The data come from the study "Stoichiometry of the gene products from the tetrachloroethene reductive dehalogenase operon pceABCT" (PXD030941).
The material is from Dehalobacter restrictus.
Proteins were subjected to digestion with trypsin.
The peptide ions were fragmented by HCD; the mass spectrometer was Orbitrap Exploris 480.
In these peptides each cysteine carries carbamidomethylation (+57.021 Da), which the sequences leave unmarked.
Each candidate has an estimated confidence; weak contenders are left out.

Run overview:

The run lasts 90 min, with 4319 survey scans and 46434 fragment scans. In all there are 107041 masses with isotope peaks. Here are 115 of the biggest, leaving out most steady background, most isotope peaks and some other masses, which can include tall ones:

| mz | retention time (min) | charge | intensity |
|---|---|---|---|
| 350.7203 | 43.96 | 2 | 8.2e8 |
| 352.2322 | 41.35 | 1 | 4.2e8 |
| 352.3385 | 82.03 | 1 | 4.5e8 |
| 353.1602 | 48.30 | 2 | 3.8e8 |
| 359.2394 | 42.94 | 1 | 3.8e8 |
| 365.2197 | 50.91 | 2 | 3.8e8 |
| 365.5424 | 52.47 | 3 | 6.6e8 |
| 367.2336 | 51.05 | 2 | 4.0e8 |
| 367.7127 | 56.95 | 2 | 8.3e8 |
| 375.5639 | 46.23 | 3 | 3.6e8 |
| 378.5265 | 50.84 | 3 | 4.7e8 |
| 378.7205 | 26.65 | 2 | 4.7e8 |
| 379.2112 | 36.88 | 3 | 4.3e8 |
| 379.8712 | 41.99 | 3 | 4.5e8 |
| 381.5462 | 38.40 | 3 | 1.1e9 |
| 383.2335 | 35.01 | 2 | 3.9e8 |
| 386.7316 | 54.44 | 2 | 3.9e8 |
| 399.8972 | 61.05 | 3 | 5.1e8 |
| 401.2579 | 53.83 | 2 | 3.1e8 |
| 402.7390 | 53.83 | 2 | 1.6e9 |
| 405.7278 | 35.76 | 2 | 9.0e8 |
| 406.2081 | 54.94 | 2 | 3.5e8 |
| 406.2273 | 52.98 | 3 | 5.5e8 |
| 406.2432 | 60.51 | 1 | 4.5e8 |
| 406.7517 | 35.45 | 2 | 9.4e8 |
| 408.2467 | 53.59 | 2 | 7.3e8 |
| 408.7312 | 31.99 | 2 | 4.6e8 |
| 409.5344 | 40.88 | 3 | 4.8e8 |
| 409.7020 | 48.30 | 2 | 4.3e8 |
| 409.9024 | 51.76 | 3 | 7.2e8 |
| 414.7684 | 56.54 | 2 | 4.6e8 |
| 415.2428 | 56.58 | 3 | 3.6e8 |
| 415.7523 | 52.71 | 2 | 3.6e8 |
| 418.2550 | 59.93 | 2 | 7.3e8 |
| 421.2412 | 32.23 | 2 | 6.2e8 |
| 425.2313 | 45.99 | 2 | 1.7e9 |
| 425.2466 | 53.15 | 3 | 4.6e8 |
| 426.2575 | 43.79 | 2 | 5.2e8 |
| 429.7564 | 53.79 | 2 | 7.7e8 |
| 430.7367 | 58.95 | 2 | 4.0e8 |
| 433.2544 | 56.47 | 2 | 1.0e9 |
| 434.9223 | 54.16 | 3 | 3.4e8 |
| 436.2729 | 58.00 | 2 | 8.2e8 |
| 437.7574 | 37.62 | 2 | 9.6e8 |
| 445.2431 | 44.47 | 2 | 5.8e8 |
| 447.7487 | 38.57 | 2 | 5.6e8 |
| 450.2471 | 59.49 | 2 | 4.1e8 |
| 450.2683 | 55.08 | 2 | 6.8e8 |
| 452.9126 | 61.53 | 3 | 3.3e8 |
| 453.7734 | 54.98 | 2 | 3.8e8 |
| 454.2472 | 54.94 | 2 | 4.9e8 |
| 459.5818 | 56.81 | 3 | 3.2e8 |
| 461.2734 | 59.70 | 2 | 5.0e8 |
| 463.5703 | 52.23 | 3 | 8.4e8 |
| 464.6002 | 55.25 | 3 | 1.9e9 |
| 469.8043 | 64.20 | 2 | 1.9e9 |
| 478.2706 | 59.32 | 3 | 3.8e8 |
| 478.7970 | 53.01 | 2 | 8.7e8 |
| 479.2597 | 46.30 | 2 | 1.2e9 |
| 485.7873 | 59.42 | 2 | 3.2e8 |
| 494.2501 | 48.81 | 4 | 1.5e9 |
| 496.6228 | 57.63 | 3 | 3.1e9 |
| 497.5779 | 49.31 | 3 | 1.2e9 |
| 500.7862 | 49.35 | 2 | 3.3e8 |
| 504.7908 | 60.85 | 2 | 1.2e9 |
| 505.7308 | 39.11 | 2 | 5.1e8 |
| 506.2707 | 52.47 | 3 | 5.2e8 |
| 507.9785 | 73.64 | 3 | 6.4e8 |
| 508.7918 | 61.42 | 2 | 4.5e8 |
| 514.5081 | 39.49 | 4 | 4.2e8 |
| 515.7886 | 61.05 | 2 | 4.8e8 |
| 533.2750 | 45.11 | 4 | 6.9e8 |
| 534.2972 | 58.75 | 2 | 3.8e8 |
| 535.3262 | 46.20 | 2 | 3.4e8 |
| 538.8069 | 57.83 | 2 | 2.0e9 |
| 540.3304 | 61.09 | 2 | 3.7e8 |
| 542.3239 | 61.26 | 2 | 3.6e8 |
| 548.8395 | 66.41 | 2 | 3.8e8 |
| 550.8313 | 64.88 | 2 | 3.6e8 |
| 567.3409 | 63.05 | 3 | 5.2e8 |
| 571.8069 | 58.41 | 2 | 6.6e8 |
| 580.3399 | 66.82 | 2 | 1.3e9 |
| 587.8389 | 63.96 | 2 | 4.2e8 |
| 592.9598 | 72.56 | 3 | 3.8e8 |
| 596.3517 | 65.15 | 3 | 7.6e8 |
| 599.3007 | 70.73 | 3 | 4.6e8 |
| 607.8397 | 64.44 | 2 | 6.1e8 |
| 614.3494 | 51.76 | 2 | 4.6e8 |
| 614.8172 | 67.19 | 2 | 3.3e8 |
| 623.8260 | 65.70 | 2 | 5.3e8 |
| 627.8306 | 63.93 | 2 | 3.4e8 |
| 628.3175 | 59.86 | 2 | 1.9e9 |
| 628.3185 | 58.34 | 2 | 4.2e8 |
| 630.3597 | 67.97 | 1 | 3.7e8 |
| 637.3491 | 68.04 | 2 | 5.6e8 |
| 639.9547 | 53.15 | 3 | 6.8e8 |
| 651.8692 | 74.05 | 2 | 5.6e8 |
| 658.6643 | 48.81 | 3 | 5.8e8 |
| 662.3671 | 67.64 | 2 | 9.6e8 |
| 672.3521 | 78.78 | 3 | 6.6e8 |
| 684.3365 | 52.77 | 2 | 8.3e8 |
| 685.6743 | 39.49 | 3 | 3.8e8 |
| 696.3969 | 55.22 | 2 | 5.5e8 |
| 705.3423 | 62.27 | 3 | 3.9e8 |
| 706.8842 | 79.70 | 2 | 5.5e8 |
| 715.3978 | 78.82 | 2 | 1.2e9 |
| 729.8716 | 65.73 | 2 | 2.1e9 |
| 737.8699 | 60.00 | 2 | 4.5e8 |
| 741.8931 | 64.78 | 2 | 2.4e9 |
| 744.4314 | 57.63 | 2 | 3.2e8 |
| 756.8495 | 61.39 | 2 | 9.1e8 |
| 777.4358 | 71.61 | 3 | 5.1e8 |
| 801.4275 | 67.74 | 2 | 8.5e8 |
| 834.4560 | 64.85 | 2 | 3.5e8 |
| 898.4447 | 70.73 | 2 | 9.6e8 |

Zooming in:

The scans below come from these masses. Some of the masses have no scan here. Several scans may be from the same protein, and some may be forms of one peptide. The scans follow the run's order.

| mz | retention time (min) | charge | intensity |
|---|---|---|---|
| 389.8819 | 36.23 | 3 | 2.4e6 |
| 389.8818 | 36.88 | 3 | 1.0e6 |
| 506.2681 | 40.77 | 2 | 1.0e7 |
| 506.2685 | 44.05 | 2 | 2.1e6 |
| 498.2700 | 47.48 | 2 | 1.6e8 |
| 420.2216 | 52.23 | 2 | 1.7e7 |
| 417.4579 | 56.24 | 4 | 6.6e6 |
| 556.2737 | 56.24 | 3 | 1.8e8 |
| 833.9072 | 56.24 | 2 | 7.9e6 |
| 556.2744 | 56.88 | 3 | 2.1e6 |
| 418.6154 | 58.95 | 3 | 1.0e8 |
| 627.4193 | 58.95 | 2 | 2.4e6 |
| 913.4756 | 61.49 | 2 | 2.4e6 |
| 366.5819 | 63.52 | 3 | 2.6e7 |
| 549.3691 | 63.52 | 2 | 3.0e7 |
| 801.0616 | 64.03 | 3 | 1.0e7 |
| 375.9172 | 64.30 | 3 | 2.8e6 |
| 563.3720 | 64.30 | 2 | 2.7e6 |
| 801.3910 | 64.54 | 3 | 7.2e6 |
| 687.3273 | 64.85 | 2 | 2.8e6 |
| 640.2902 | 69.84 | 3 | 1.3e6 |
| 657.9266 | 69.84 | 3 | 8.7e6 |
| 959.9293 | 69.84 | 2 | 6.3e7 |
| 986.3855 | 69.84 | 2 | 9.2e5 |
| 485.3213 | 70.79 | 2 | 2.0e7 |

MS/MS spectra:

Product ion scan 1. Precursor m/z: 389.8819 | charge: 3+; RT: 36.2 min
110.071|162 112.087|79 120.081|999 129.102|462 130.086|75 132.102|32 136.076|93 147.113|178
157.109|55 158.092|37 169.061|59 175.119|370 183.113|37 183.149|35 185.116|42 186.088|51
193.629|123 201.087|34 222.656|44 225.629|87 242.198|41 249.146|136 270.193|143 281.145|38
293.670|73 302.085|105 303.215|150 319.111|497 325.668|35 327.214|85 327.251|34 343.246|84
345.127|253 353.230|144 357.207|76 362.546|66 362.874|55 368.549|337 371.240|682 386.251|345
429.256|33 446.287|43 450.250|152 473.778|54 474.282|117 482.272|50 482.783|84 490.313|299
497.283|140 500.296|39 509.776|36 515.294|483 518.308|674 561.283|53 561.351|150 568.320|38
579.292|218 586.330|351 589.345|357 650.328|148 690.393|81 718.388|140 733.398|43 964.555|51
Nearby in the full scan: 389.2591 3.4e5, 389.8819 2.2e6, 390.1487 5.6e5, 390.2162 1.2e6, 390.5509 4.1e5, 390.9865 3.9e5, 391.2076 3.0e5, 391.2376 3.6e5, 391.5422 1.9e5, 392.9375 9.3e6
First choice: RITFAEM[Oxidation]KR, firm, 99%
Annotated peaks:
- 112.087: immonium R-17
- 120.081: immonium F
- 157.109: y1-18
- 158.092: y1-17
- 175.119: y1
- 193.629: y3-64^2
- 201.087: internal AE
- 225.629: y3^2
- 242.198: a2
- 270.193: b2
- 281.145: y4-18^2
- 293.670: y5-64^2
- 303.215: y2
- 325.668: y5^2
- 343.246: a3
- 353.230: b3-18
- 368.549: p-64^3
- 371.240: b3
- 386.251: y3-64
- 450.250: y3
- 490.313: a4
- 500.296: b4-18
- 515.294: y4-64
- 518.308: b4
- 561.283: y4-18
- 561.351: a5
- 579.292: y4
- 586.330: y5-64
- 589.345: b5
- 650.328: y5
- 690.393: a6
- 718.388: b6
- 733.398: y6-64

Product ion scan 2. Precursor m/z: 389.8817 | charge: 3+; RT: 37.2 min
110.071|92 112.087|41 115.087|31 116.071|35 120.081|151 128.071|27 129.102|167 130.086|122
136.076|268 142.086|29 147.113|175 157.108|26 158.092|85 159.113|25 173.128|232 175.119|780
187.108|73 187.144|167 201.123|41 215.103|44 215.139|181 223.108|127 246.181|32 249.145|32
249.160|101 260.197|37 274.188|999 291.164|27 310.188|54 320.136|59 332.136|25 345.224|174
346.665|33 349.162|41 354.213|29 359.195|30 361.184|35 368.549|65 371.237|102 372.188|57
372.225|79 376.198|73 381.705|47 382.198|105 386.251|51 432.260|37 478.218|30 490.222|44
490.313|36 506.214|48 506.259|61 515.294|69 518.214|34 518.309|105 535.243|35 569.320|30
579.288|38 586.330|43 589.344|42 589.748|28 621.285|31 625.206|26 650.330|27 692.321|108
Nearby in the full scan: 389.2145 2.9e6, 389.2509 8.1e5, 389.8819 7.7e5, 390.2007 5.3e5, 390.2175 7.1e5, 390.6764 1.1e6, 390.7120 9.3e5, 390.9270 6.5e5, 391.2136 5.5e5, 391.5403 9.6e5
Same precursor as scan 1. Recurring here: scan 1's b3, b4, b5, y1, y4 and y5.
First choice: RITFAEM[Oxidation]KR, firm, 99%
Annotated peaks:
- 112.087: immonium R-17
- 120.081: immonium F
- 157.108: y1-18
- 158.092: y1-17
- 175.119: y1
- 354.213: b3-17
- 368.549: p-64^3
- 371.237: b3
- 386.251: y3-64
- 490.313: a4
- 506.259: y8^2
- 515.294: y4-64
- 518.309: b4
- 579.288: y4
- 586.330: y5-64
- 589.344: b5
- 650.330: y5

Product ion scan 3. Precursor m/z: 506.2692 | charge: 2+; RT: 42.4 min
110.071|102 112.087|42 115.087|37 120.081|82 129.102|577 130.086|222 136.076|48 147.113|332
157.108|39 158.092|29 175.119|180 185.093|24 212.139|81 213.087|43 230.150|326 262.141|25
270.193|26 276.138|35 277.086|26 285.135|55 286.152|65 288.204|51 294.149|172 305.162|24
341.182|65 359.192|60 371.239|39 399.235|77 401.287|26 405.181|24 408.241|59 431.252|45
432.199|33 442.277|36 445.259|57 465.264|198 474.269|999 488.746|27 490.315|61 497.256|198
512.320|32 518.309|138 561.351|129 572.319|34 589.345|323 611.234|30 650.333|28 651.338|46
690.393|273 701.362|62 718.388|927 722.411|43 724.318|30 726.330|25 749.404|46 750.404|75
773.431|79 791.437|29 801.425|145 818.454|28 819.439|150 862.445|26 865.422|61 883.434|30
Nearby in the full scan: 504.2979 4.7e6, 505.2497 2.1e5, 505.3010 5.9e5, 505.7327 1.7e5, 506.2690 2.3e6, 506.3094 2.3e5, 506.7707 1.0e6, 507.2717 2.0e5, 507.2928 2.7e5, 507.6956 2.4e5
Against scan 2, the neutral mass is about 156.10 Da lighter. The peaks in common include that scan's b3, b4 and b5.
First choice: RITFAEM[Oxidation]K, firm, 99%
Annotated peaks:
- 112.087: immonium R-17
- 120.081: immonium F
- 129.102: y1-18
- 130.086: y1-17
- 147.113: y1
- 230.150: y2-64
- 270.193: b2
- 276.138: y2-18
- 294.149: y2
- 359.192: y3-64
- 371.239: b3
- 405.181: y3-18
- 474.269: p-64^2
- 490.315: a4
- 518.309: b4
- 561.351: a5
- 572.319: b5-17
- 589.345: b5
- 690.393: a6
- 701.362: b6-17
- 718.388: b6
- 801.425: b7-64
- 865.422: b7

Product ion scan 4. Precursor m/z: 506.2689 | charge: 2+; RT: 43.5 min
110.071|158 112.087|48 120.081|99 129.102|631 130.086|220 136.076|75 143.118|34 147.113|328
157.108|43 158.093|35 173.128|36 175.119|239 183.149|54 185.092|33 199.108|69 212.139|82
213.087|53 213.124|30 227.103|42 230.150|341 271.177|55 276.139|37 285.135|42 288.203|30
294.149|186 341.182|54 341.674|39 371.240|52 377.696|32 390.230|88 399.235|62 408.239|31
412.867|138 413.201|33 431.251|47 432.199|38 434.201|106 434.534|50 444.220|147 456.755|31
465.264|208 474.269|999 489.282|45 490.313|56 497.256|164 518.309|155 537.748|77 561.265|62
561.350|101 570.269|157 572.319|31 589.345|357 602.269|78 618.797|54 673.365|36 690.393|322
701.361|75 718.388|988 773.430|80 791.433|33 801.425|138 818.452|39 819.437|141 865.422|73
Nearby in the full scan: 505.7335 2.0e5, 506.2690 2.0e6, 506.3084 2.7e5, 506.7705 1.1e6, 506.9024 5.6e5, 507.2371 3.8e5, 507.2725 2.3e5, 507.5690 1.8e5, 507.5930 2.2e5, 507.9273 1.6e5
Same precursor as scan 3. Shared peaks include scan 3's b3, b4, b5, b6, b7, y1 and y2.
First choice: RITFAEM[Oxidation]K, firm, 99%
Annotated peaks:
- 112.087: immonium R-17
- 120.081: immonium F
- 129.102: y1-18
- 130.086: y1-17
- 147.113: y1
- 230.150: y2-64
- 276.139: y2-18
- 294.149: y2
- 371.240: b3
- 474.269: p-64^2
- 490.313: a4
- 518.309: b4
- 561.350: a5
- 572.319: b5-17
- 589.345: b5
- 690.393: a6
- 701.361: b6-17
- 718.388: b6
- 791.433: y7-64
- 801.425: b7-64
- 865.422: b7

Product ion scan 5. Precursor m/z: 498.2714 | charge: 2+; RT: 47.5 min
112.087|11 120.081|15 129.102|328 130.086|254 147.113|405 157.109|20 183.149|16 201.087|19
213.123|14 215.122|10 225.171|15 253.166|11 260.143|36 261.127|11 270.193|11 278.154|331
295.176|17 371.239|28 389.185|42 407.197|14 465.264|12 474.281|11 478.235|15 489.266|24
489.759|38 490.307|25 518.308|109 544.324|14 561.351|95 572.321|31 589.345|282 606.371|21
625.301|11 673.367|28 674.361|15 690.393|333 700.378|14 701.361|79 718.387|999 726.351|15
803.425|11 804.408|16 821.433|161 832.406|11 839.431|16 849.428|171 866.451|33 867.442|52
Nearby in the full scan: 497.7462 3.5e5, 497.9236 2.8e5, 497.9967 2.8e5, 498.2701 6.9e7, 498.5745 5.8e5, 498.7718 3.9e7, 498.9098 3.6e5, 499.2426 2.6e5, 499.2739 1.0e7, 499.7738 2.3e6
Compared with scan 4, the neutral mass is about 15.99 Da lighter. Recurring here: that scan's b3, b4, b5, b6 and y1. Moved by the same mass: that scan's b7 to 849.428, y2 to 278.154.
First choice: RITFAEMK, firm, 99%
Annotated peaks:
- 112.087: immonium R-17
- 120.081: immonium F
- 129.102: y1-18
- 130.086: y1-17
- 147.113: y1
- 201.087: internal AE
- 253.166: b2-17
- 260.143: y2-18
- 261.127: y2-17
- 270.193: b2
- 278.154: y2
- 295.176: b5^2
- 371.239: b3
- 389.185: y3-18
- 407.197: y3
- 478.235: y4
- 489.266: p-18^2
- 489.759: p-17^2
- 518.308: b4
- 561.351: a5
- 572.321: b5-17
- 589.345: b5
- 625.301: y5
- 690.393: a6
- 700.378: b6-18
- 701.361: b6-17
- 718.387: b6
- 726.351: y6
- 821.433: a7
- 832.406: b7-17
- 839.431: y7
- 849.428: b7

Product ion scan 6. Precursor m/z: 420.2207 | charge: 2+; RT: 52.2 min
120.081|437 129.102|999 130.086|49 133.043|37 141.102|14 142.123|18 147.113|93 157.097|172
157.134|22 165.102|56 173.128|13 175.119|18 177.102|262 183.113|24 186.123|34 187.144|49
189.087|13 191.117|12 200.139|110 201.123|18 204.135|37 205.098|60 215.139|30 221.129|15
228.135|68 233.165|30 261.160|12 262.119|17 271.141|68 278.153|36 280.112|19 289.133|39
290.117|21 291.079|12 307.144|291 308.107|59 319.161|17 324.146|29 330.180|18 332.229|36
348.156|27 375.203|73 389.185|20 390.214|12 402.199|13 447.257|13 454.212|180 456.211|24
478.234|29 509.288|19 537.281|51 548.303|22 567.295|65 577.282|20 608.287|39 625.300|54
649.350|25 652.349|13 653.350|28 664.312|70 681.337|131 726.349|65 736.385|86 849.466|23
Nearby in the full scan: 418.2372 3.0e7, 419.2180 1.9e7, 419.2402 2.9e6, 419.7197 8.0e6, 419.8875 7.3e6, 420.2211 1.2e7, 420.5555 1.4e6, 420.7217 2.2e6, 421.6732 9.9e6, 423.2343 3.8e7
Relative to scan 5, the neutral mass is about 156.10 Da lighter. The peaks in common include scan 5's y1, y2, y4, y5 and y6. Shifted by that mass: that scan's b3 to 215.139 (b2 here).
First choice: ITFAEMK, firm, 98%
Annotated peaks:
- 120.081: immonium F
- 129.102: y1-18
- 130.086: y1-17
- 147.113: y1
- 187.144: a2
- 215.139: b2
- 278.153: y2
- 389.185: y3-18
- 478.234: y4
- 625.300: y5
- 726.349: y6

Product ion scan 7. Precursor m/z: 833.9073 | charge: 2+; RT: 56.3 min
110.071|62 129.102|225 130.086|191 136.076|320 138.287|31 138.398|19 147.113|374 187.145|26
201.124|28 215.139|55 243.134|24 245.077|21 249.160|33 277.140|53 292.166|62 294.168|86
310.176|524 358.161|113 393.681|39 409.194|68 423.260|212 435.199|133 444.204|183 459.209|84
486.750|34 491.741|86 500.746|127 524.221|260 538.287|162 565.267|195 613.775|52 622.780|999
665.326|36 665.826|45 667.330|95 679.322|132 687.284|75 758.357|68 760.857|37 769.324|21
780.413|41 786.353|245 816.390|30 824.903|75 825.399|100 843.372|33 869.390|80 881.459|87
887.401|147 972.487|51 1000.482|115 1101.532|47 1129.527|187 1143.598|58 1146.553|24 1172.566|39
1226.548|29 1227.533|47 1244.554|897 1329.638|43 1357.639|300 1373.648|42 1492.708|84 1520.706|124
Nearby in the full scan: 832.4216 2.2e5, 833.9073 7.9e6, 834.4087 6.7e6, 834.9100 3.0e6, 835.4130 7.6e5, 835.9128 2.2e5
First choice: HRDDYVTLEDLYK, firm, 99%
Annotated peaks:
- 110.071: immonium H
- 129.102: y1-18
- 130.086: y1-17
- 136.076: immonium Y
- 147.113: y1
- 187.145: internal TL-28
- 201.124: internal VT
- 215.139: internal TL
- 243.134: internal LE
- 245.077: internal ED
- 277.140: b2-17
- 292.166: y2-18
- 294.168: b2
- 310.176: y2
- 358.161: internal LED
- 393.681: b6^2
- 409.194: b3
- 423.260: y3
- 435.199: b7-18^2
- 444.204: b7^2
- 459.209: internal TLED
- 491.741: b8-18^2
- 500.746: b8^2
- 524.221: b4
- 538.287: y4
- 565.267: b9^2
- 613.775: b10-18^2
- 622.780: b10^2
- 667.330: y5
- 679.322: b11^2
- 687.284: b5
- 758.357: a6
- 760.857: b12^2
- 769.324: b6-17
- 780.413: y6
- 786.353: b6
- 824.903: p-18^2
- 825.399: p-17^2
- 869.390: b7-18
- 881.459: y7
- 887.401: b7
- 972.487: a8
- 1000.482: b8
- 1101.532: a9
- 1129.527: b9
- 1143.598: y9
- 1226.548: b10-18
- 1227.533: b10-17
- 1244.554: b10
- 1329.638: a11
- 1357.639: b11
- 1373.648: y11
- 1492.708: a12
- 1520.706: b12

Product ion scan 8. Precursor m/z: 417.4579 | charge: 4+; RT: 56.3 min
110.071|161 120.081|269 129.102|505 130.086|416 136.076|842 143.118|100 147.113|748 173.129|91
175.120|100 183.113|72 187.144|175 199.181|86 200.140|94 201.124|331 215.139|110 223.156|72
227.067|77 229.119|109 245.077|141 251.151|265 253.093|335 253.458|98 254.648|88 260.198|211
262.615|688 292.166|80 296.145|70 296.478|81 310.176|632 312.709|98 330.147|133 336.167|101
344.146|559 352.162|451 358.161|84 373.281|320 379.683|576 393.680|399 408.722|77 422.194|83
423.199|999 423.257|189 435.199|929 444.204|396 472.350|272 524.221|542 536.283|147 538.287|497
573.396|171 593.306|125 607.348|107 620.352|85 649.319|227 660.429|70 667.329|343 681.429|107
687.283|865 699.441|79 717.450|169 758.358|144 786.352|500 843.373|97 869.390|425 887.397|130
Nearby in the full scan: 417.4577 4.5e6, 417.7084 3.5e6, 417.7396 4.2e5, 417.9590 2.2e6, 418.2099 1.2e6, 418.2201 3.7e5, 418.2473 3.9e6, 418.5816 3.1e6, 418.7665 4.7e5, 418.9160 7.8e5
Same neutral mass as scan 7, in a different charge state and at about the same time. The peaks in common include scan 7's b6^2, b7, b7^2, y1, y2, y3, y4 and y5.
First choice: HRDDYVTLEDLYK, firm, 99%
Annotated peaks:
- 110.071: immonium H
- 129.102: y1-18
- 130.086: y1-17
- 136.076: immonium Y
- 147.113: y1
- 173.129: internal VT-28
- 183.113: internal VT-18
- 187.144: internal TL-28
- 201.124: internal VT
- 215.139: internal TL
- 227.067: internal ED-18
- 229.119: internal DL
- 245.077: internal ED
- 262.615: b4^2
- 292.166: y2-18
- 310.176: y2
- 344.146: b5^2
- 358.161: internal LED
- 393.680: b6^2
- 423.257: y3
- 435.199: b7-18^2
- 444.204: b7^2
- 524.221: b4
- 538.287: y4
- 649.319: y5-18
- 667.329: y5
- 687.283: b5
- 758.358: a6
- 786.352: b6
- 869.390: b7-18
- 887.397: b7
Likely co-fragmented peptide: DHVAIGSTVLLK (3+), giving b2 253.093, y2 260.198, b3 352.162, y3 373.281, b4 423.199, y4 472.350, b5 536.283, y5 573.396, b6 593.306, y6 660.429, y7 717.450

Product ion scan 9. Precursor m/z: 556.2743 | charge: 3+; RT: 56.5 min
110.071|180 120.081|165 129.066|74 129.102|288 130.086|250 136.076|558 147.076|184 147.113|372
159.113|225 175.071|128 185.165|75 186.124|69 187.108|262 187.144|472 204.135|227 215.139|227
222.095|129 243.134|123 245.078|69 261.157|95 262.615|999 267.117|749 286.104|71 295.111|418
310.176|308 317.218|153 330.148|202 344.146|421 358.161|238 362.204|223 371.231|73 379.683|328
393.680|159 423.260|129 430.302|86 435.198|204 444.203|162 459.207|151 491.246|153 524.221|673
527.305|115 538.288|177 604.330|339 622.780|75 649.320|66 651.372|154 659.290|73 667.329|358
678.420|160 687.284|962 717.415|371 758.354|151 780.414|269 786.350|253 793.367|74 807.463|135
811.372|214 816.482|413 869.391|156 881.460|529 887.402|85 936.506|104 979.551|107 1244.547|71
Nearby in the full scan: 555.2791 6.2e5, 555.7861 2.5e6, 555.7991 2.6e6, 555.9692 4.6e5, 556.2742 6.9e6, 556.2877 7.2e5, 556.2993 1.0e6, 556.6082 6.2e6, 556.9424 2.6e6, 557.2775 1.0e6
The same neutral mass as scan 7, at another charge and at about the same time. Recurring here: scan 7's b10^2, y1, y2, y3, y4, y5, y6 and y7.
First choice: HRDDYVTLEDLYK, firm, 99%
Annotated peaks:
- 110.071: immonium H
- 129.102: y1-18
- 130.086: y1-17
- 136.076: immonium Y
- 147.076: y2-17^2
- 147.113: y1
- 187.144: internal TL-28
- 215.139: internal TL
- 243.134: internal LE
- 245.078: internal ED
- 262.615: b4^2
- 310.176: y2
- 344.146: b5^2
- 358.161: internal LED
- 393.680: b6^2
- 423.260: y3
- 435.198: b7-18^2
- 444.203: b7^2
- 459.207: internal TLED
- 524.221: b4
- 538.288: y4
- 622.780: b10^2
- 649.320: y5-18
- 659.290: a5
- 667.329: y5
- 687.284: b5
- 758.354: a6
- 780.414: y6
- 786.350: b6
- 869.391: b7-18
- 881.460: y7
- 887.402: b7
- 1244.547: b10
Likely co-fragmented peptide: MYVIIETGGK (2+), giving y2 204.135, y3 261.157, b2 295.111, y4 362.204, y5 491.246, y6 604.330, y7 717.415, y8 816.482, y9 979.551

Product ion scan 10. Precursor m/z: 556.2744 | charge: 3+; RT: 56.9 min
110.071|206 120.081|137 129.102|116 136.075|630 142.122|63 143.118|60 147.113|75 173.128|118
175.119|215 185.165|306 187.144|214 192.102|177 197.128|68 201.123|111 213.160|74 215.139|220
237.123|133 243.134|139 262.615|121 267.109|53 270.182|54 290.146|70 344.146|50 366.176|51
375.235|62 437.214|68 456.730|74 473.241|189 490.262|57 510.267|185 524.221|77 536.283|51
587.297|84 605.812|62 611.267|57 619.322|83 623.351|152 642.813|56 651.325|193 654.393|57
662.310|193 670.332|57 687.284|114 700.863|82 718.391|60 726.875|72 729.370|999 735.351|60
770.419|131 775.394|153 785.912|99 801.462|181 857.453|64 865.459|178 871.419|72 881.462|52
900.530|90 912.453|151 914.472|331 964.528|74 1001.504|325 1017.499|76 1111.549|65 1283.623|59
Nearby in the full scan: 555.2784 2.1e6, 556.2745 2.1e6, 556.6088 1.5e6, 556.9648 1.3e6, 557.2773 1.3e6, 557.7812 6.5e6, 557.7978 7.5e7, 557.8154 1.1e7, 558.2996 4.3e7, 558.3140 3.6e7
The same precursor as scan 9 and at about the same time. Recurring here: that scan's b4, b4^2, b5, b5^2, y1 and y7.
First choice: HRDDYVTLEDLYK, good, 90%
Annotated peaks:
- 110.071: immonium H
- 129.102: y1-18
- 136.075: immonium Y
- 147.113: y1
- 262.615: b4^2
- 344.146: b5^2
- 524.221: b4
- 687.284: b5
- 881.462: y7
Likely co-fragmented peptide: YTAVEHVFVSPM[Oxidation]LR (3+), giving y1 175.119, y5 619.322, y6 718.391, y7 865.459, y8 964.528

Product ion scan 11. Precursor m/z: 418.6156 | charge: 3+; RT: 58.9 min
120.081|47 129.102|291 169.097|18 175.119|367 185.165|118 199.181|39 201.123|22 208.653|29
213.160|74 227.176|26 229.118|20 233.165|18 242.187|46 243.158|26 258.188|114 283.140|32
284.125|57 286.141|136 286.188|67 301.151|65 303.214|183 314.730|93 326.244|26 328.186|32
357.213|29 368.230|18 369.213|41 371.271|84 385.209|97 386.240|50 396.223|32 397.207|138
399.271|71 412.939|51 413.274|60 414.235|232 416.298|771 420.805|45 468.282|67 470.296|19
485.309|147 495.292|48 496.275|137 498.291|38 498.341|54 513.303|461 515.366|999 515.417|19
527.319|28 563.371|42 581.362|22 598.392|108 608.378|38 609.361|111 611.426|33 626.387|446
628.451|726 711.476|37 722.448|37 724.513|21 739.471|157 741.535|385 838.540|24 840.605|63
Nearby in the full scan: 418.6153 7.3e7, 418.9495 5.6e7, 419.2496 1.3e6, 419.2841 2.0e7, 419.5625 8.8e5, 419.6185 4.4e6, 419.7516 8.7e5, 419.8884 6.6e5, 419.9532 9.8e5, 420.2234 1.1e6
First choice: KGDLVLLVLKR, firm, 99%
Annotated peaks:
- 169.097: b2-17
- 175.119: y1
- 185.165: internal LV-28
- 199.181: internal LL-28
- 201.123: internal DL-28
- 208.653: y3^2
- 213.160: internal LV
- 227.176: internal LL
- 229.118: internal DL
- 242.187: internal LK
- 258.188: y4^2
- 283.140: b3-18
- 284.125: b3-17
- 286.141: internal GDL
- 286.188: y2-17
- 301.151: b3
- 303.214: y2
- 314.730: y5^2
- 326.244: internal LVL
- 328.186: internal DLV
- 371.271: y6^2
- 385.209: internal GDLV
- 386.240: a4
- 396.223: b4-18
- 397.207: b4-17
- 399.271: y3-17
- 412.939: p-17^3
- 413.274: p-17^3 13C
- 414.235: b4
- 416.298: y3
- 420.805: y7^2
- 485.309: a5
- 495.292: b5-18
- 496.275: b5-17
- 498.341: y4-17
- 513.303: b5
- 515.366: y4
- 563.371: y10^2
- 598.392: a6
- 608.378: b6-18
- 609.361: b6-17
- 611.426: y5-17
- 626.387: b6
- 628.451: y5
- 711.476: a7
- 722.448: b7-17
- 724.513: y6-17
- 739.471: b7
- 741.535: y6
- 838.540: b8
- 840.605: y7

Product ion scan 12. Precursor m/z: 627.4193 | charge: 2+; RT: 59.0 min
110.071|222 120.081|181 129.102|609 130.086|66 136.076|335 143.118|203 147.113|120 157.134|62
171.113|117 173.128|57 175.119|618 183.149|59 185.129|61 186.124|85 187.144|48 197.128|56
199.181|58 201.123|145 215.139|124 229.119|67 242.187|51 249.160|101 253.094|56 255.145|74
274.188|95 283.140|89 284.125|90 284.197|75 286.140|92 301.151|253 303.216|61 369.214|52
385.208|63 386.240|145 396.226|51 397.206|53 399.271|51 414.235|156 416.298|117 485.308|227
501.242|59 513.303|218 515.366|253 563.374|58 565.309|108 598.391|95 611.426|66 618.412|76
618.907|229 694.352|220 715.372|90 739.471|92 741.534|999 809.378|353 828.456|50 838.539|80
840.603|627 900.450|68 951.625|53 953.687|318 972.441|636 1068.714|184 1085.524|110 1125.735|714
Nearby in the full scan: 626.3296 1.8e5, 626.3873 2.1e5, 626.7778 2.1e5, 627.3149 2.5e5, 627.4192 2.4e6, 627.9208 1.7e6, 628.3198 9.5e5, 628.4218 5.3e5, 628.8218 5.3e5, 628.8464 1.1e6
The same neutral mass as scan 11, at another charge and at about the same time. Recurring here: that scan's b8, y1, y2, y3, y4, y6, y7 and y10^2.
First choice: KGDLVLLVLKR, firm, 99%
Annotated peaks:
- 175.119: y1
- 186.124: b2
- 201.123: internal DL-28
- 229.119: internal DL
- 242.187: internal LK
- 283.140: b3-18
- 284.125: b3-17
- 286.140: internal GDL
- 301.151: b3
- 303.216: y2
- 385.208: internal GDLV
- 386.240: a4
- 396.226: b4-18
- 397.206: b4-17
- 399.271: y3-17
- 414.235: b4
- 416.298: y3
- 485.308: a5
- 513.303: b5
- 515.366: y4
- 563.374: y10^2
- 611.426: y5-17
- 618.412: p-18^2
- 618.907: p-17^2
- 739.471: b7
- 741.534: y6
- 838.539: b8
- 840.603: y7
- 951.625: b9
- 953.687: y8
- 1068.714: y9
- 1125.735: y10
Likely co-fragmented peptide: GLIYDEYINR (2+), giving b2 171.113, b3 284.197, y4 565.309, y5 694.352, y6 809.378, y7 972.441, y8 1085.524

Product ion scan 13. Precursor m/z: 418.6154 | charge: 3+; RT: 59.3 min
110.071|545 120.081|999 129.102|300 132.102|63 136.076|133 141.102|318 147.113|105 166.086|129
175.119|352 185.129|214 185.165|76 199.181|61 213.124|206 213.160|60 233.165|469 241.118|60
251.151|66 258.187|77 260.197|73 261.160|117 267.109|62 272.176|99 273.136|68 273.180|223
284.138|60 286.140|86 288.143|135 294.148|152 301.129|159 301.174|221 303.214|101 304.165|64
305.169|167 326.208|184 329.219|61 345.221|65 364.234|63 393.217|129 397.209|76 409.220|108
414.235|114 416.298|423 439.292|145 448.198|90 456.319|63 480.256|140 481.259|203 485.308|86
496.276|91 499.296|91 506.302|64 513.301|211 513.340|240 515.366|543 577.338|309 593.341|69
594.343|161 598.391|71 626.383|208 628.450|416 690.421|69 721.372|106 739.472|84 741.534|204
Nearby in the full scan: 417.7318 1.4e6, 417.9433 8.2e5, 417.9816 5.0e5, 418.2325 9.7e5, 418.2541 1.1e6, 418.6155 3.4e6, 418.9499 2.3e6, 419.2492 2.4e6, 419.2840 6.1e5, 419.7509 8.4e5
The same neutral mass as scan 12, in a different charge state and at about the same time. Shared peaks include scan 12's b4, b5, b7, y1, y2, y3, y4 and y6.
First choice: KGDLVLLVLKR, firm, 99%
Annotated peaks:
- 175.119: y1
- 258.187: y4^2
- 286.140: internal GDL
- 303.214: y2
- 397.209: b4-17
- 414.235: b4
- 416.298: y3
- 485.308: a5
- 496.276: b5-17
- 513.301: b5
- 515.366: y4
- 598.391: a6
- 626.383: b6
- 628.450: y5
- 739.472: b7
- 741.534: y6

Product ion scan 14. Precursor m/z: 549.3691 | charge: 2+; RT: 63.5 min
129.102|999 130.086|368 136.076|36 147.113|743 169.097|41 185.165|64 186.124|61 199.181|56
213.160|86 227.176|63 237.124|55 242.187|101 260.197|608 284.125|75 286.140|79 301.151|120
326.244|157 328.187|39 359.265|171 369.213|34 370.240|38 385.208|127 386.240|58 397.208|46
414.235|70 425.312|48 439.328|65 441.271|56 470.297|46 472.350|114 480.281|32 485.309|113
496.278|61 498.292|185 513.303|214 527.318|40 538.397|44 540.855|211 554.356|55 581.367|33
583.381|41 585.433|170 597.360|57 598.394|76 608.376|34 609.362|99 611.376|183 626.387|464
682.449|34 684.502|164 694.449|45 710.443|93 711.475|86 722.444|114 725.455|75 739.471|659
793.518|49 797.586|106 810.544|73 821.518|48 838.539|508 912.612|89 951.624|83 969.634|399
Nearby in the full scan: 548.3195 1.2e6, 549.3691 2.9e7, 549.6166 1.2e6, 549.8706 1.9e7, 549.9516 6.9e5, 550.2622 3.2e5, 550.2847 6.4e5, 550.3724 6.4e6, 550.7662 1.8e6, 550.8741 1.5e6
Relative to scan 12, this peptide measures about 156.10 Da lighter. Shared peaks include scan 12's b2, b3, b4, b5, b7, b8 and b9. Moved by the same mass: that scan's y2 to 147.113 (y1 here), y3 to 260.197 (y2 here), y4 to 359.265 (y3 here), y6 to 585.433 (y5 here), y7 to 684.502 (y6 here).
First choice: KGDLVLLVLK, firm, 99%
Annotated peaks:
- 129.102: y1-18
- 130.086: y1-17
- 147.113: y1
- 169.097: b2-17
- 185.165: internal LV-28
- 186.124: b2
- 199.181: internal LL-28
- 213.160: internal LV
- 227.176: internal LL
- 242.187: y2-18
- 260.197: y2
- 284.125: b3-17
- 286.140: internal GDL
- 301.151: b3
- 326.244: internal LVL
- 328.187: internal DLV
- 359.265: y3
- 370.240: b7^2
- 385.208: internal GDLV
- 386.240: a4
- 397.208: b4-17
- 414.235: b4
- 425.312: internal VLLV
- 439.328: internal LVLL
- 441.271: internal DLVL
- 472.350: y4
- 485.309: a5
- 496.278: b5-17
- 513.303: b5
- 540.855: p-17^2
- 585.433: y5
- 598.394: a6
- 608.376: b6-18
- 609.362: b6-17
- 626.387: b6
- 684.502: y6
- 711.475: a7
- 722.444: b7-17
- 739.471: b7
- 797.586: y7
- 810.544: a8
- 821.518: b8-17
- 838.539: b8
- 912.612: y8
- 951.624: b9
- 969.634: y9

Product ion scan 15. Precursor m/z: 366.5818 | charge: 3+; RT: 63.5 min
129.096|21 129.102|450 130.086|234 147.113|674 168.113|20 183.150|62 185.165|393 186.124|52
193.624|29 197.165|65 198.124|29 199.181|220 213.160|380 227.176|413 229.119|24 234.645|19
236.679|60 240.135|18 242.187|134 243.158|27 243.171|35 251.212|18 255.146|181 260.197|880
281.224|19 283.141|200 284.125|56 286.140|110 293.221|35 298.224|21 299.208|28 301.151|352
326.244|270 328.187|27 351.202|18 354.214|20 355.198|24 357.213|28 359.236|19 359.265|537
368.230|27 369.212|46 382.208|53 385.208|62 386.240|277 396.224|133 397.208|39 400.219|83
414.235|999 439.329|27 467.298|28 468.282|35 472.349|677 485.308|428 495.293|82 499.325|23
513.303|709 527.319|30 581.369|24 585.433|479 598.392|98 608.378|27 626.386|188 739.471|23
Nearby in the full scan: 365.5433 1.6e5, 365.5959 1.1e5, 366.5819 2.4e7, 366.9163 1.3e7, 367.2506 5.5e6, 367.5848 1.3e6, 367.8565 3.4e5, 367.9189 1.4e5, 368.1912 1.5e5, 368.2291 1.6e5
The same neutral mass as scan 14, in a different charge state and at about the same time. Shared peaks include scan 14's b5, b6, b7, y1, y2, y3, y4 and y5.
First choice: KGDLVLLVLK, firm, 99%
Annotated peaks:
- 129.102: y1-18
- 130.086: y1-17
- 147.113: y1
- 168.113: b2-18
- 185.165: internal LV-28
- 186.124: b2
- 199.181: internal LL-28
- 213.160: internal LV
- 227.176: internal LL
- 229.119: internal DL
- 236.679: y4^2
- 242.187: y2-18
- 243.171: y2-17
- 260.197: y2
- 283.141: b3-18
- 284.125: b3-17
- 286.140: internal GDL
- 293.221: y5^2
- 301.151: b3
- 326.244: internal LVL
- 328.187: internal DLV
- 359.265: y3
- 385.208: internal GDLV
- 386.240: a4
- 396.224: b4-18
- 397.208: b4-17
- 414.235: b4
- 439.329: internal LVLL
- 472.349: y4
- 485.308: a5
- 495.293: b5-18
- 513.303: b5
- 585.433: y5
- 598.392: a6
- 608.378: b6-18
- 626.386: b6
- 739.471: b7

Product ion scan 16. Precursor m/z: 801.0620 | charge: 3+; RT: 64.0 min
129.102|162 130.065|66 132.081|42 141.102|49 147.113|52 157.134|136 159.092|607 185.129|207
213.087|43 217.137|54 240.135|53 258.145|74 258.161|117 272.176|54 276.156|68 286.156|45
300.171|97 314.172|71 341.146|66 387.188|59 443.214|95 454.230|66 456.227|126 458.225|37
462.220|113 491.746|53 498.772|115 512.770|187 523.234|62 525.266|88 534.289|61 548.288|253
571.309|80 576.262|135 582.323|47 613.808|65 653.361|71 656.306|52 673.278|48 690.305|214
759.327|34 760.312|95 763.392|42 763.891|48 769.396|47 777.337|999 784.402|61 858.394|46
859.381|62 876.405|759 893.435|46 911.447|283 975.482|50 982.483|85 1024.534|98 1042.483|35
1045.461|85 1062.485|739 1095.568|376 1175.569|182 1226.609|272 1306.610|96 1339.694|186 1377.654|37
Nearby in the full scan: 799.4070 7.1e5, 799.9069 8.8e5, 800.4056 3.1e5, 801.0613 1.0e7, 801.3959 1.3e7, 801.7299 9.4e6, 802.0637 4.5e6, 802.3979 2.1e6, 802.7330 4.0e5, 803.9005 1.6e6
First choice: LAEEKPDQLAMLWVSNNGEEK, firm, 99%
Annotated peaks:
- 129.102: y1-18
- 147.113: y1
- 157.134: a2
- 159.092: immonium W
- 185.129: b2
- 213.087: internal PD
- 258.145: y2-18
- 272.176: internal LW-28
- 276.156: y2
- 286.156: b5^2
- 300.171: internal LW
- 314.172: b3
- 341.146: internal PDQ
- 387.188: y3-18
- 443.214: b4
- 454.230: internal PDQL
- 456.227: b8^2
- 458.225: internal AEEK
- 462.220: y4
- 512.770: b9^2
- 523.234: y9-17^2
- 525.266: internal PDQLA
- 548.288: b10^2
- 571.309: b5
- 576.262: y5
- 613.808: b11^2
- 656.306: internal PDQLAM
- 673.278: y6-17
- 690.305: y6
- 759.327: y7-18
- 760.312: y7-17
- 763.392: b13^2
- 763.891: b13^2 13C
- 777.337: y7
- 858.394: y8-18
- 859.381: y8-17
- 876.405: y8
- 893.435: b8-18
- 911.447: b8
- 1024.534: b9
- 1045.461: y9-17
- 1062.485: y9
- 1095.568: b10
- 1175.569: y10
- 1226.609: b11
- 1306.610: y11
- 1339.694: b12
- 1377.654: y12

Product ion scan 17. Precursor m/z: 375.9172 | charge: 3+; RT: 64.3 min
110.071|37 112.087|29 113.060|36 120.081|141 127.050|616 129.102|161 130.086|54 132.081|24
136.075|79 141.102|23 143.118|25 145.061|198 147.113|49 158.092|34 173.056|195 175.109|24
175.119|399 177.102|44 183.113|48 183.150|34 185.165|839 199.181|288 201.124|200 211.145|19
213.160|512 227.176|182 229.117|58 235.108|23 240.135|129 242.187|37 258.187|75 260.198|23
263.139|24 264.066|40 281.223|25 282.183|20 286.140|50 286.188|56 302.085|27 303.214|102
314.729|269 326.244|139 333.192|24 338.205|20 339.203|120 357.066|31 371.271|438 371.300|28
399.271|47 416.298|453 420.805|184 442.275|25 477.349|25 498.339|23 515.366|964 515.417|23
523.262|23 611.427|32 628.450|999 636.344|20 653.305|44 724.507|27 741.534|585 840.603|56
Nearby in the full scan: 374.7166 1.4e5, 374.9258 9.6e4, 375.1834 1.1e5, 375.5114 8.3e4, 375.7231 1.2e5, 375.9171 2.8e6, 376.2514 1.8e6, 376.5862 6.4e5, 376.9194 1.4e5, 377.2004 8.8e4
Compared with scan 12, this peptide measures about 128.09 Da lighter. Recurring here: scan 12's y1, y2, y3, y4, y6 and y7. Shifted by that mass: scan 12's b3 to 173.056 (b2 here), b4 to 286.140 (b3 here).
First choice: GDLVLLVLKR, firm, 99%
Annotated peaks:
- 112.087: immonium R-17
- 145.061: a2
- 158.092: y1-17
- 173.056: b2
- 175.119: y1
- 185.165: internal LV-28
- 199.181: internal LL-28
- 201.124: internal DL-28
- 213.160: internal LV
- 227.176: internal LL
- 229.117: internal DL
- 242.187: internal LK
- 258.187: y4^2
- 286.140: b3
- 286.188: y2-17
- 303.214: y2
- 314.729: y5^2
- 326.244: internal LVL
- 371.271: y6^2
- 399.271: y3-17
- 416.298: y3
- 420.805: y7^2
- 477.349: y8^2
- 498.339: y4-17
- 515.366: y4
- 611.427: y5-17
- 628.450: y5
- 724.507: y6-17
- 741.534: y6
- 840.603: y7

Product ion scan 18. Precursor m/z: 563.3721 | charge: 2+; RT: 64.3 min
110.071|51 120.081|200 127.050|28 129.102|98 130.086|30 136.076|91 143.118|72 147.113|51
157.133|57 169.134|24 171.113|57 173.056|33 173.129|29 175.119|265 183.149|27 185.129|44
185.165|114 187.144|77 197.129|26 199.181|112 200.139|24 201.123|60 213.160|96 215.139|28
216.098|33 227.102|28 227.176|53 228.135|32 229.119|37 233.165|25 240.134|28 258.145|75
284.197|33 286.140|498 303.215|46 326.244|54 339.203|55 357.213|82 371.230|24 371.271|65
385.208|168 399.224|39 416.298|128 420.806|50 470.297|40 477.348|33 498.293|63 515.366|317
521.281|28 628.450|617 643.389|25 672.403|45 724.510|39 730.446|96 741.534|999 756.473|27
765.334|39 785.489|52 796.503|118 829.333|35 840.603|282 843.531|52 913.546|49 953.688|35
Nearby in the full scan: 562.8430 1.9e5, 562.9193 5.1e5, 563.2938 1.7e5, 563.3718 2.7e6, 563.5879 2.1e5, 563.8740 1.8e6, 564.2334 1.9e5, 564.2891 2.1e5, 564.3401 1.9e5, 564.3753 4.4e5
The same neutral mass as scan 17, in a different charge state and at about the same time. Recurring here: that scan's y3, y4, y5, y6, y6^2, y7, y7^2 and y8^2.
First choice: GDLVLLVLKR, firm, 99%
Annotated peaks:
- 173.056: b2
- 175.119: y1
- 185.165: internal LV-28
- 199.181: internal LL-28
- 201.123: internal DL-28
- 213.160: internal LV
- 227.176: internal LL
- 229.119: internal DL
- 258.145: a3
- 286.140: b3
- 303.215: y2
- 326.244: internal LVL
- 357.213: a4
- 371.271: y6^2
- 385.208: b4
- 416.298: y3
- 420.806: y7^2
- 470.297: a5
- 477.348: y8^2
- 498.293: b5
- 515.366: y4
- 628.450: y5
- 724.510: y6-17
- 741.534: y6
- 840.603: y7
- 953.688: y8

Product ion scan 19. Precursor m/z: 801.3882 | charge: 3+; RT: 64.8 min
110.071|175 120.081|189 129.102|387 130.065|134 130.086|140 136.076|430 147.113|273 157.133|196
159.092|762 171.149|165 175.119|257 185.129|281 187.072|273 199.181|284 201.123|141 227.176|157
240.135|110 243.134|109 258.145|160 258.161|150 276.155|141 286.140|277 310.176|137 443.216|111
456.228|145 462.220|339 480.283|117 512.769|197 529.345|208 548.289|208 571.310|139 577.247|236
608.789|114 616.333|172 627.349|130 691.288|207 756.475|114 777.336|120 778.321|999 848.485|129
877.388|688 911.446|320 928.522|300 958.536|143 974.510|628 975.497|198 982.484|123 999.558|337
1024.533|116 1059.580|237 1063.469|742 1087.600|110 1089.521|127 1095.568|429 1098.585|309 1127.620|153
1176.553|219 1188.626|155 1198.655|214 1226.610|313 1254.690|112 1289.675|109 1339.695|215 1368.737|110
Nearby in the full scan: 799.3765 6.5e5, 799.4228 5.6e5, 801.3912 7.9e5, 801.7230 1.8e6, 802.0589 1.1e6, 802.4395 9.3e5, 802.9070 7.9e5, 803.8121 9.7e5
Against scan 16, this peptide measures about 0.98 Da heavier. The peaks in common include that scan's b9^2, b10, b10^2, b11, b12, y1, y2 and y4. Moved by the same mass: that scan's y5 to 577.247, y6 to 691.288, y7 to 778.321, y8 to 877.388, y9 to 1063.469.
First choice: LAEEKPDQLAMLWVSNN[Deamidated]GEEK, firm, 98%
Annotated peaks:
- 129.102: y1-18
- 130.086: y1-17
- 147.113: y1
- 157.133: a2
- 159.092: immonium W
- 185.129: b2
- 187.072: internal GE
- 258.145: y2-18
- 276.155: y2
- 443.216: b4
- 456.228: b8^2
- 462.220: y4
- 512.769: b9^2
- 548.289: b10^2
- 571.310: b5
- 577.247: y5
- 691.288: y6
- 778.321: y7
- 877.388: y8
- 911.446: b8
- 1024.533: b9
- 1063.469: y9
- 1095.568: b10
- 1176.553: y10
- 1226.610: b11
- 1339.695: b12

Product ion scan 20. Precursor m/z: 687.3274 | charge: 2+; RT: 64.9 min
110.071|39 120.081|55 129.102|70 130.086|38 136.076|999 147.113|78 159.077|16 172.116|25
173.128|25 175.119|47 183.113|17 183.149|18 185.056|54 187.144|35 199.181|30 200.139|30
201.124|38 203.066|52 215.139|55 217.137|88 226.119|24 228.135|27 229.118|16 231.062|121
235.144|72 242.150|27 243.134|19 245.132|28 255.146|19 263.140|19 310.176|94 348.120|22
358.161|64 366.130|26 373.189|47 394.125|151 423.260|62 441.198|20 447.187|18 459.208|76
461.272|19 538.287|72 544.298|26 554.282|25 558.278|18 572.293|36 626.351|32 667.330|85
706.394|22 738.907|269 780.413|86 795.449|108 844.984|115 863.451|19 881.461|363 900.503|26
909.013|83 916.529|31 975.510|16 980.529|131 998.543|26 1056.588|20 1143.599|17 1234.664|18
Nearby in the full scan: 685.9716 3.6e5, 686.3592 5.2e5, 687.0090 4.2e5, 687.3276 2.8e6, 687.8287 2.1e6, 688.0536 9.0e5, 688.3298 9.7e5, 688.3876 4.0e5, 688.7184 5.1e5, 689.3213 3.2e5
Compared with scan 7, this peptide measures about 293.16 Da lighter. Recurring here: scan 7's y1, y2, y3, y4, y5, y6, y7 and y9. Moved by the same mass: scan 7's b4 to 231.062 (b2 here), b5 to 394.125 (b3 here).
First choice: DDYVTLEDLYK, firm, 99%
Annotated peaks:
- 129.102: y1-18
- 130.086: y1-17
- 136.076: immonium Y
- 147.113: y1
- 173.128: internal VT-28
- 183.113: internal VT-18
- 187.144: internal TL-28
- 201.124: internal VT
- 203.066: a2
- 215.139: internal TL
- 229.118: internal DL
- 231.062: b2
- 235.144: internal YV-28
- 243.134: internal LE
- 263.140: internal YV
- 310.176: y2
- 358.161: internal LED
- 366.130: a3
- 394.125: b3
- 423.260: y3
- 459.208: internal TLED
- 538.287: y4
- 667.330: y5
- 780.413: y6
- 863.451: y7-18
- 881.461: y7
- 980.529: y8
- 1143.599: y9

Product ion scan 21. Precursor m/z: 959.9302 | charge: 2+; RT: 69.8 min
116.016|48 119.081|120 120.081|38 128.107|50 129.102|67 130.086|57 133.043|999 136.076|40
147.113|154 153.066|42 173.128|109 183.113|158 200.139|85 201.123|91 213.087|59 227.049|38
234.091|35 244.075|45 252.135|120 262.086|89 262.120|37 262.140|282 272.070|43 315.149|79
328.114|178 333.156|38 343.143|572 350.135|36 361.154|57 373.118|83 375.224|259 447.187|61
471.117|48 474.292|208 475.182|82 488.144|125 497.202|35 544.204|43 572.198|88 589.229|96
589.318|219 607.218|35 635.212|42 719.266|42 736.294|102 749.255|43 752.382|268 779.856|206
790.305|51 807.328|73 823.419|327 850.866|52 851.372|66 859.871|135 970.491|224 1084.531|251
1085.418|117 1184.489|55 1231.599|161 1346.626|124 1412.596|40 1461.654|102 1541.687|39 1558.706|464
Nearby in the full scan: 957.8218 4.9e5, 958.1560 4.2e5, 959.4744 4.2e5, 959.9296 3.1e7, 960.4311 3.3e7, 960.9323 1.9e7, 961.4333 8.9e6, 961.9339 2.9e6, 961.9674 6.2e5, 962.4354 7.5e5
First choice: VTCPDDFNFAYDVLDK, firm, 99%
Annotated peaks:
- 120.081: immonium F
- 129.102: y1-18
- 130.086: y1-17
- 133.043: immonium C(cam)
- 136.076: immonium Y
- 147.113: y1
- 173.128: a2
- 183.113: b2-18
- 201.123: b2
- 213.087: internal PD
- 234.091: internal TC-28
- 244.075: internal TC-18
- 262.086: internal TC
- 262.120: internal FN
- 262.140: y2
- 328.114: internal PDD
- 333.156: a3
- 343.143: b3-18
- 350.135: internal AYD
- 361.154: b3
- 373.118: internal CPD
- 375.224: y3
- 474.292: y4
- 475.182: internal PDDF
- 488.144: internal CPDD
- 497.202: internal FAYD
- 589.229: internal PDDFN
- 589.318: y5
- 736.294: internal PDDFNF
- 752.382: y6
- 779.856: y13^2
- 823.419: y7
- 850.866: y14-18^2
- 851.372: y14-18^2 13C
- 859.871: y14^2
- 970.491: y8
- 1084.531: y9
- 1231.599: y10
- 1346.626: y11
- 1461.654: y12
- 1541.687: y13-17
- 1558.706: y13

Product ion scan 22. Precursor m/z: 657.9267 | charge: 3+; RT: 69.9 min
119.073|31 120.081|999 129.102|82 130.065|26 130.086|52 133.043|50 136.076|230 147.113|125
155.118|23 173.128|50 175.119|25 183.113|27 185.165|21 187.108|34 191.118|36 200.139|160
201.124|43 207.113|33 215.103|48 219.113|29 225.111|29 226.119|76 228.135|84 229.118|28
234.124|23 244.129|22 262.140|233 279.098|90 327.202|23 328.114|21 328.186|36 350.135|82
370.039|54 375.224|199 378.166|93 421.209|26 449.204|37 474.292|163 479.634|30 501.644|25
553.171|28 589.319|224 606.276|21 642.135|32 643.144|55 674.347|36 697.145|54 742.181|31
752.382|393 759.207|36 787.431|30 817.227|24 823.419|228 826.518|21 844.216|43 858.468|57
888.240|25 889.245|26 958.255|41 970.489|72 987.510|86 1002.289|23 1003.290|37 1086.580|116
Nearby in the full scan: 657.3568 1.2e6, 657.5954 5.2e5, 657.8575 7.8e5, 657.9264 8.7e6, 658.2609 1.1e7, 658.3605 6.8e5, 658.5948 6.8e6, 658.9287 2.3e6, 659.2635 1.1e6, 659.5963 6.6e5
Against scan 21, this peptide measures about 52.91 Da heavier. The peaks in common include that scan's y1, y2, y3, y4, y5, y6, y7 and y8.
First choice: VTCPDDFNFAYDVLDK plus an iron(III) ion in place of three protons (+52.911 Da), site not determined, good, 90%
Annotated peaks:
- 120.081: immonium F
- 129.102: y1-18
- 130.086: y1-17
- 133.043: immonium C(cam)
- 136.076: immonium Y
- 147.113: y1
- 173.128: a2
- 183.113: b2-18
- 187.108: internal DV-28
- 191.118: internal FA-28
- 201.124: b2
- 215.103: internal DV
- 219.113: internal FA
- 229.118: internal LD
- 244.129: y2-18
- 262.140: y2
- 279.098: internal YD
- 328.186: internal DVL
- 350.135: internal AYD
- 375.224: y3
- 378.166: internal YDV
- 449.204: internal AYDV
- 474.292: y4
- 589.319: y5
- 642.135: internal PD[Cation:Fe]DFN
- 752.382: y6
- 823.419: y7
- 888.240: b7
- 889.245: b7 13C
- 970.489: y8
- 1002.289: b8

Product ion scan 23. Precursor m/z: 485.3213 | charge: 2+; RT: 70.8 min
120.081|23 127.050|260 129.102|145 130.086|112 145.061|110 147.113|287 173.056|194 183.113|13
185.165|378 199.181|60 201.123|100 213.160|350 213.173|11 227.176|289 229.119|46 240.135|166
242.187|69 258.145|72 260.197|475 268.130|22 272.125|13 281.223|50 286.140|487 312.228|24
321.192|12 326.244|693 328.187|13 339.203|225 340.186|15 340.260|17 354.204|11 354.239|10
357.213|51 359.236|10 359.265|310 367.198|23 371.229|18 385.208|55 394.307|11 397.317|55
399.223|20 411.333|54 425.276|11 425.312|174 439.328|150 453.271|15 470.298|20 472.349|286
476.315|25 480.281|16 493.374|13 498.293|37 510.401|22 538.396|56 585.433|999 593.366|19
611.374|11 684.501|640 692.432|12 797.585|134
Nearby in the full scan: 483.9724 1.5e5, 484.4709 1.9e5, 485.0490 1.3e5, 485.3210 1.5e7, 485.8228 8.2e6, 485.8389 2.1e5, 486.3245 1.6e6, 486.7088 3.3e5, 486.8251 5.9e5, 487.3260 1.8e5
Against scan 15, this peptide measures about 128.10 Da lighter. Recurring here: that scan's y1, y2, y3, y4 and y5. Shifted by that mass: that scan's b3 to 173.056 (b2 here), b4 to 286.140 (b3 here), b5 to 385.208 (b4 here), b6 to 498.293 (b5 here), b7 to 611.374 (b6 here).
First choice: GDLVLLVLK, firm, 99%
Annotated peaks:
- 129.102: y1-18
- 130.086: y1-17
- 145.061: a2
- 147.113: y1
- 173.056: b2
- 185.165: internal LV-28
- 199.181: internal LL-28
- 201.123: internal DL-28
- 213.160: internal LV
- 227.176: internal LL
- 229.119: internal DL
- 242.187: y2-18
- 258.145: a3
- 260.197: y2
- 268.130: b3-18
- 286.140: b3
- 326.244: internal LVL
- 328.187: internal DLV
- 357.213: a4
- 359.265: y3
- 367.198: b4-18
- 385.208: b4
- 425.312: internal VLLV
- 439.328: internal LVLL
- 470.298: a5
- 472.349: y4
- 476.315: p-18^2
- 480.281: b5-18
- 498.293: b5
- 585.433: y5
- 593.366: b6-18
- 611.374: b6
- 684.501: y6
- 692.432: b7-18
- 797.585: y7

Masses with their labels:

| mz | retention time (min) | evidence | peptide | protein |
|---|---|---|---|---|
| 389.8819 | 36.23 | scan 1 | RITFAEM[Oxidation]KR | AMP-binding protein (A0A857DHM1) |
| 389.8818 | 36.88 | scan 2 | RITFAEM[Oxidation]KR | AMP-binding protein (A0A857DHM1) |
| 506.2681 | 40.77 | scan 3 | RITFAEM[Oxidation]K | AMP-binding protein (A0A857DHM1) |
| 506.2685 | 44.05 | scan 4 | RITFAEM[Oxidation]K | AMP-binding protein (A0A857DHM1) |
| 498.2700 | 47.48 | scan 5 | RITFAEMK | AMP-binding protein (A0A857DHM1) |
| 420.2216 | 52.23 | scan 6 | ITFAEMK | AMP-binding protein (A0A857DHM1) |
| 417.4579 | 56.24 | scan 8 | HRDDYVTLEDLYK | AMP-binding protein (A0A857DHM1) |
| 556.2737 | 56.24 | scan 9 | HRDDYVTLEDLYK | AMP-binding protein (A0A857DHM1) |
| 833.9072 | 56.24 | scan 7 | HRDDYVTLEDLYK | AMP-binding protein (A0A857DHM1) |
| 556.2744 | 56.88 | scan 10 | HRDDYVTLEDLYK | AMP-binding protein (A0A857DHM1) |
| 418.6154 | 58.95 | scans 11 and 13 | KGDLVLLVLKR | AMP-binding protein (A0A857DHM1) |
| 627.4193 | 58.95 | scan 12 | KGDLVLLVLKR | AMP-binding protein (A0A857DHM1) |
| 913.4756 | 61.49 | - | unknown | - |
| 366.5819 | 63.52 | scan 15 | KGDLVLLVLK | AMP-binding protein (A0A857DHM1) |
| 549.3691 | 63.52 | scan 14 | KGDLVLLVLK | AMP-binding protein (A0A857DHM1) |
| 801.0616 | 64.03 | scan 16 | LAEEKPDQLAMLWVSNNGEEK | AMP-binding protein (A0A857DHM1) |
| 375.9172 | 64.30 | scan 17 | GDLVLLVLKR | AMP-binding protein (A0A857DHM1) |
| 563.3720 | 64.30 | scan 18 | GDLVLLVLKR | AMP-binding protein (A0A857DHM1) |
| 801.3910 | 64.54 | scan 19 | LAEEKPDQLAMLWVSNN[Deamidated]GEEK | AMP-binding protein (A0A857DHM1) |
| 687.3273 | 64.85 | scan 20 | DDYVTLEDLYK | AMP-binding protein (A0A857DHM1) |
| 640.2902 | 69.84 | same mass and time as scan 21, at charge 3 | VTCPDDFNFAYDVLDK | AMP-binding protein (A0A857DHM1) |
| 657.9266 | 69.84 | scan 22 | VTCPDDFNFAYDVLDK + an iron(III) ion in place of three protons (+52.911 Da) (site open) | AMP-binding protein (A0A857DHM1) |
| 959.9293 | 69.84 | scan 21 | VTCPDDFNFAYDVLDK | AMP-binding protein (A0A857DHM1) |
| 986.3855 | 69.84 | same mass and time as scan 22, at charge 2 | VTCPDDFNFAYDVLDK with an iron(III) ion in place of three protons (+52.911 Da); the site is not settled | AMP-binding protein (A0A857DHM1) |
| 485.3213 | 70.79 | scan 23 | GDLVLLVLK | AMP-binding protein (A0A857DHM1) |

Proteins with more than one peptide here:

- Scans 1, 2, 3, 4, 5, 6, 7, 8, 9, 10, 11, 12, 13, 14, 15, 16, 17, 18, 19, 20, 21, 22 and 23: 11 peptides of AMP-binding protein (GQ588_09185, A0A857DHM1). These scans cover residues 11-23, 27-72 and 88-98 of its 562 residues.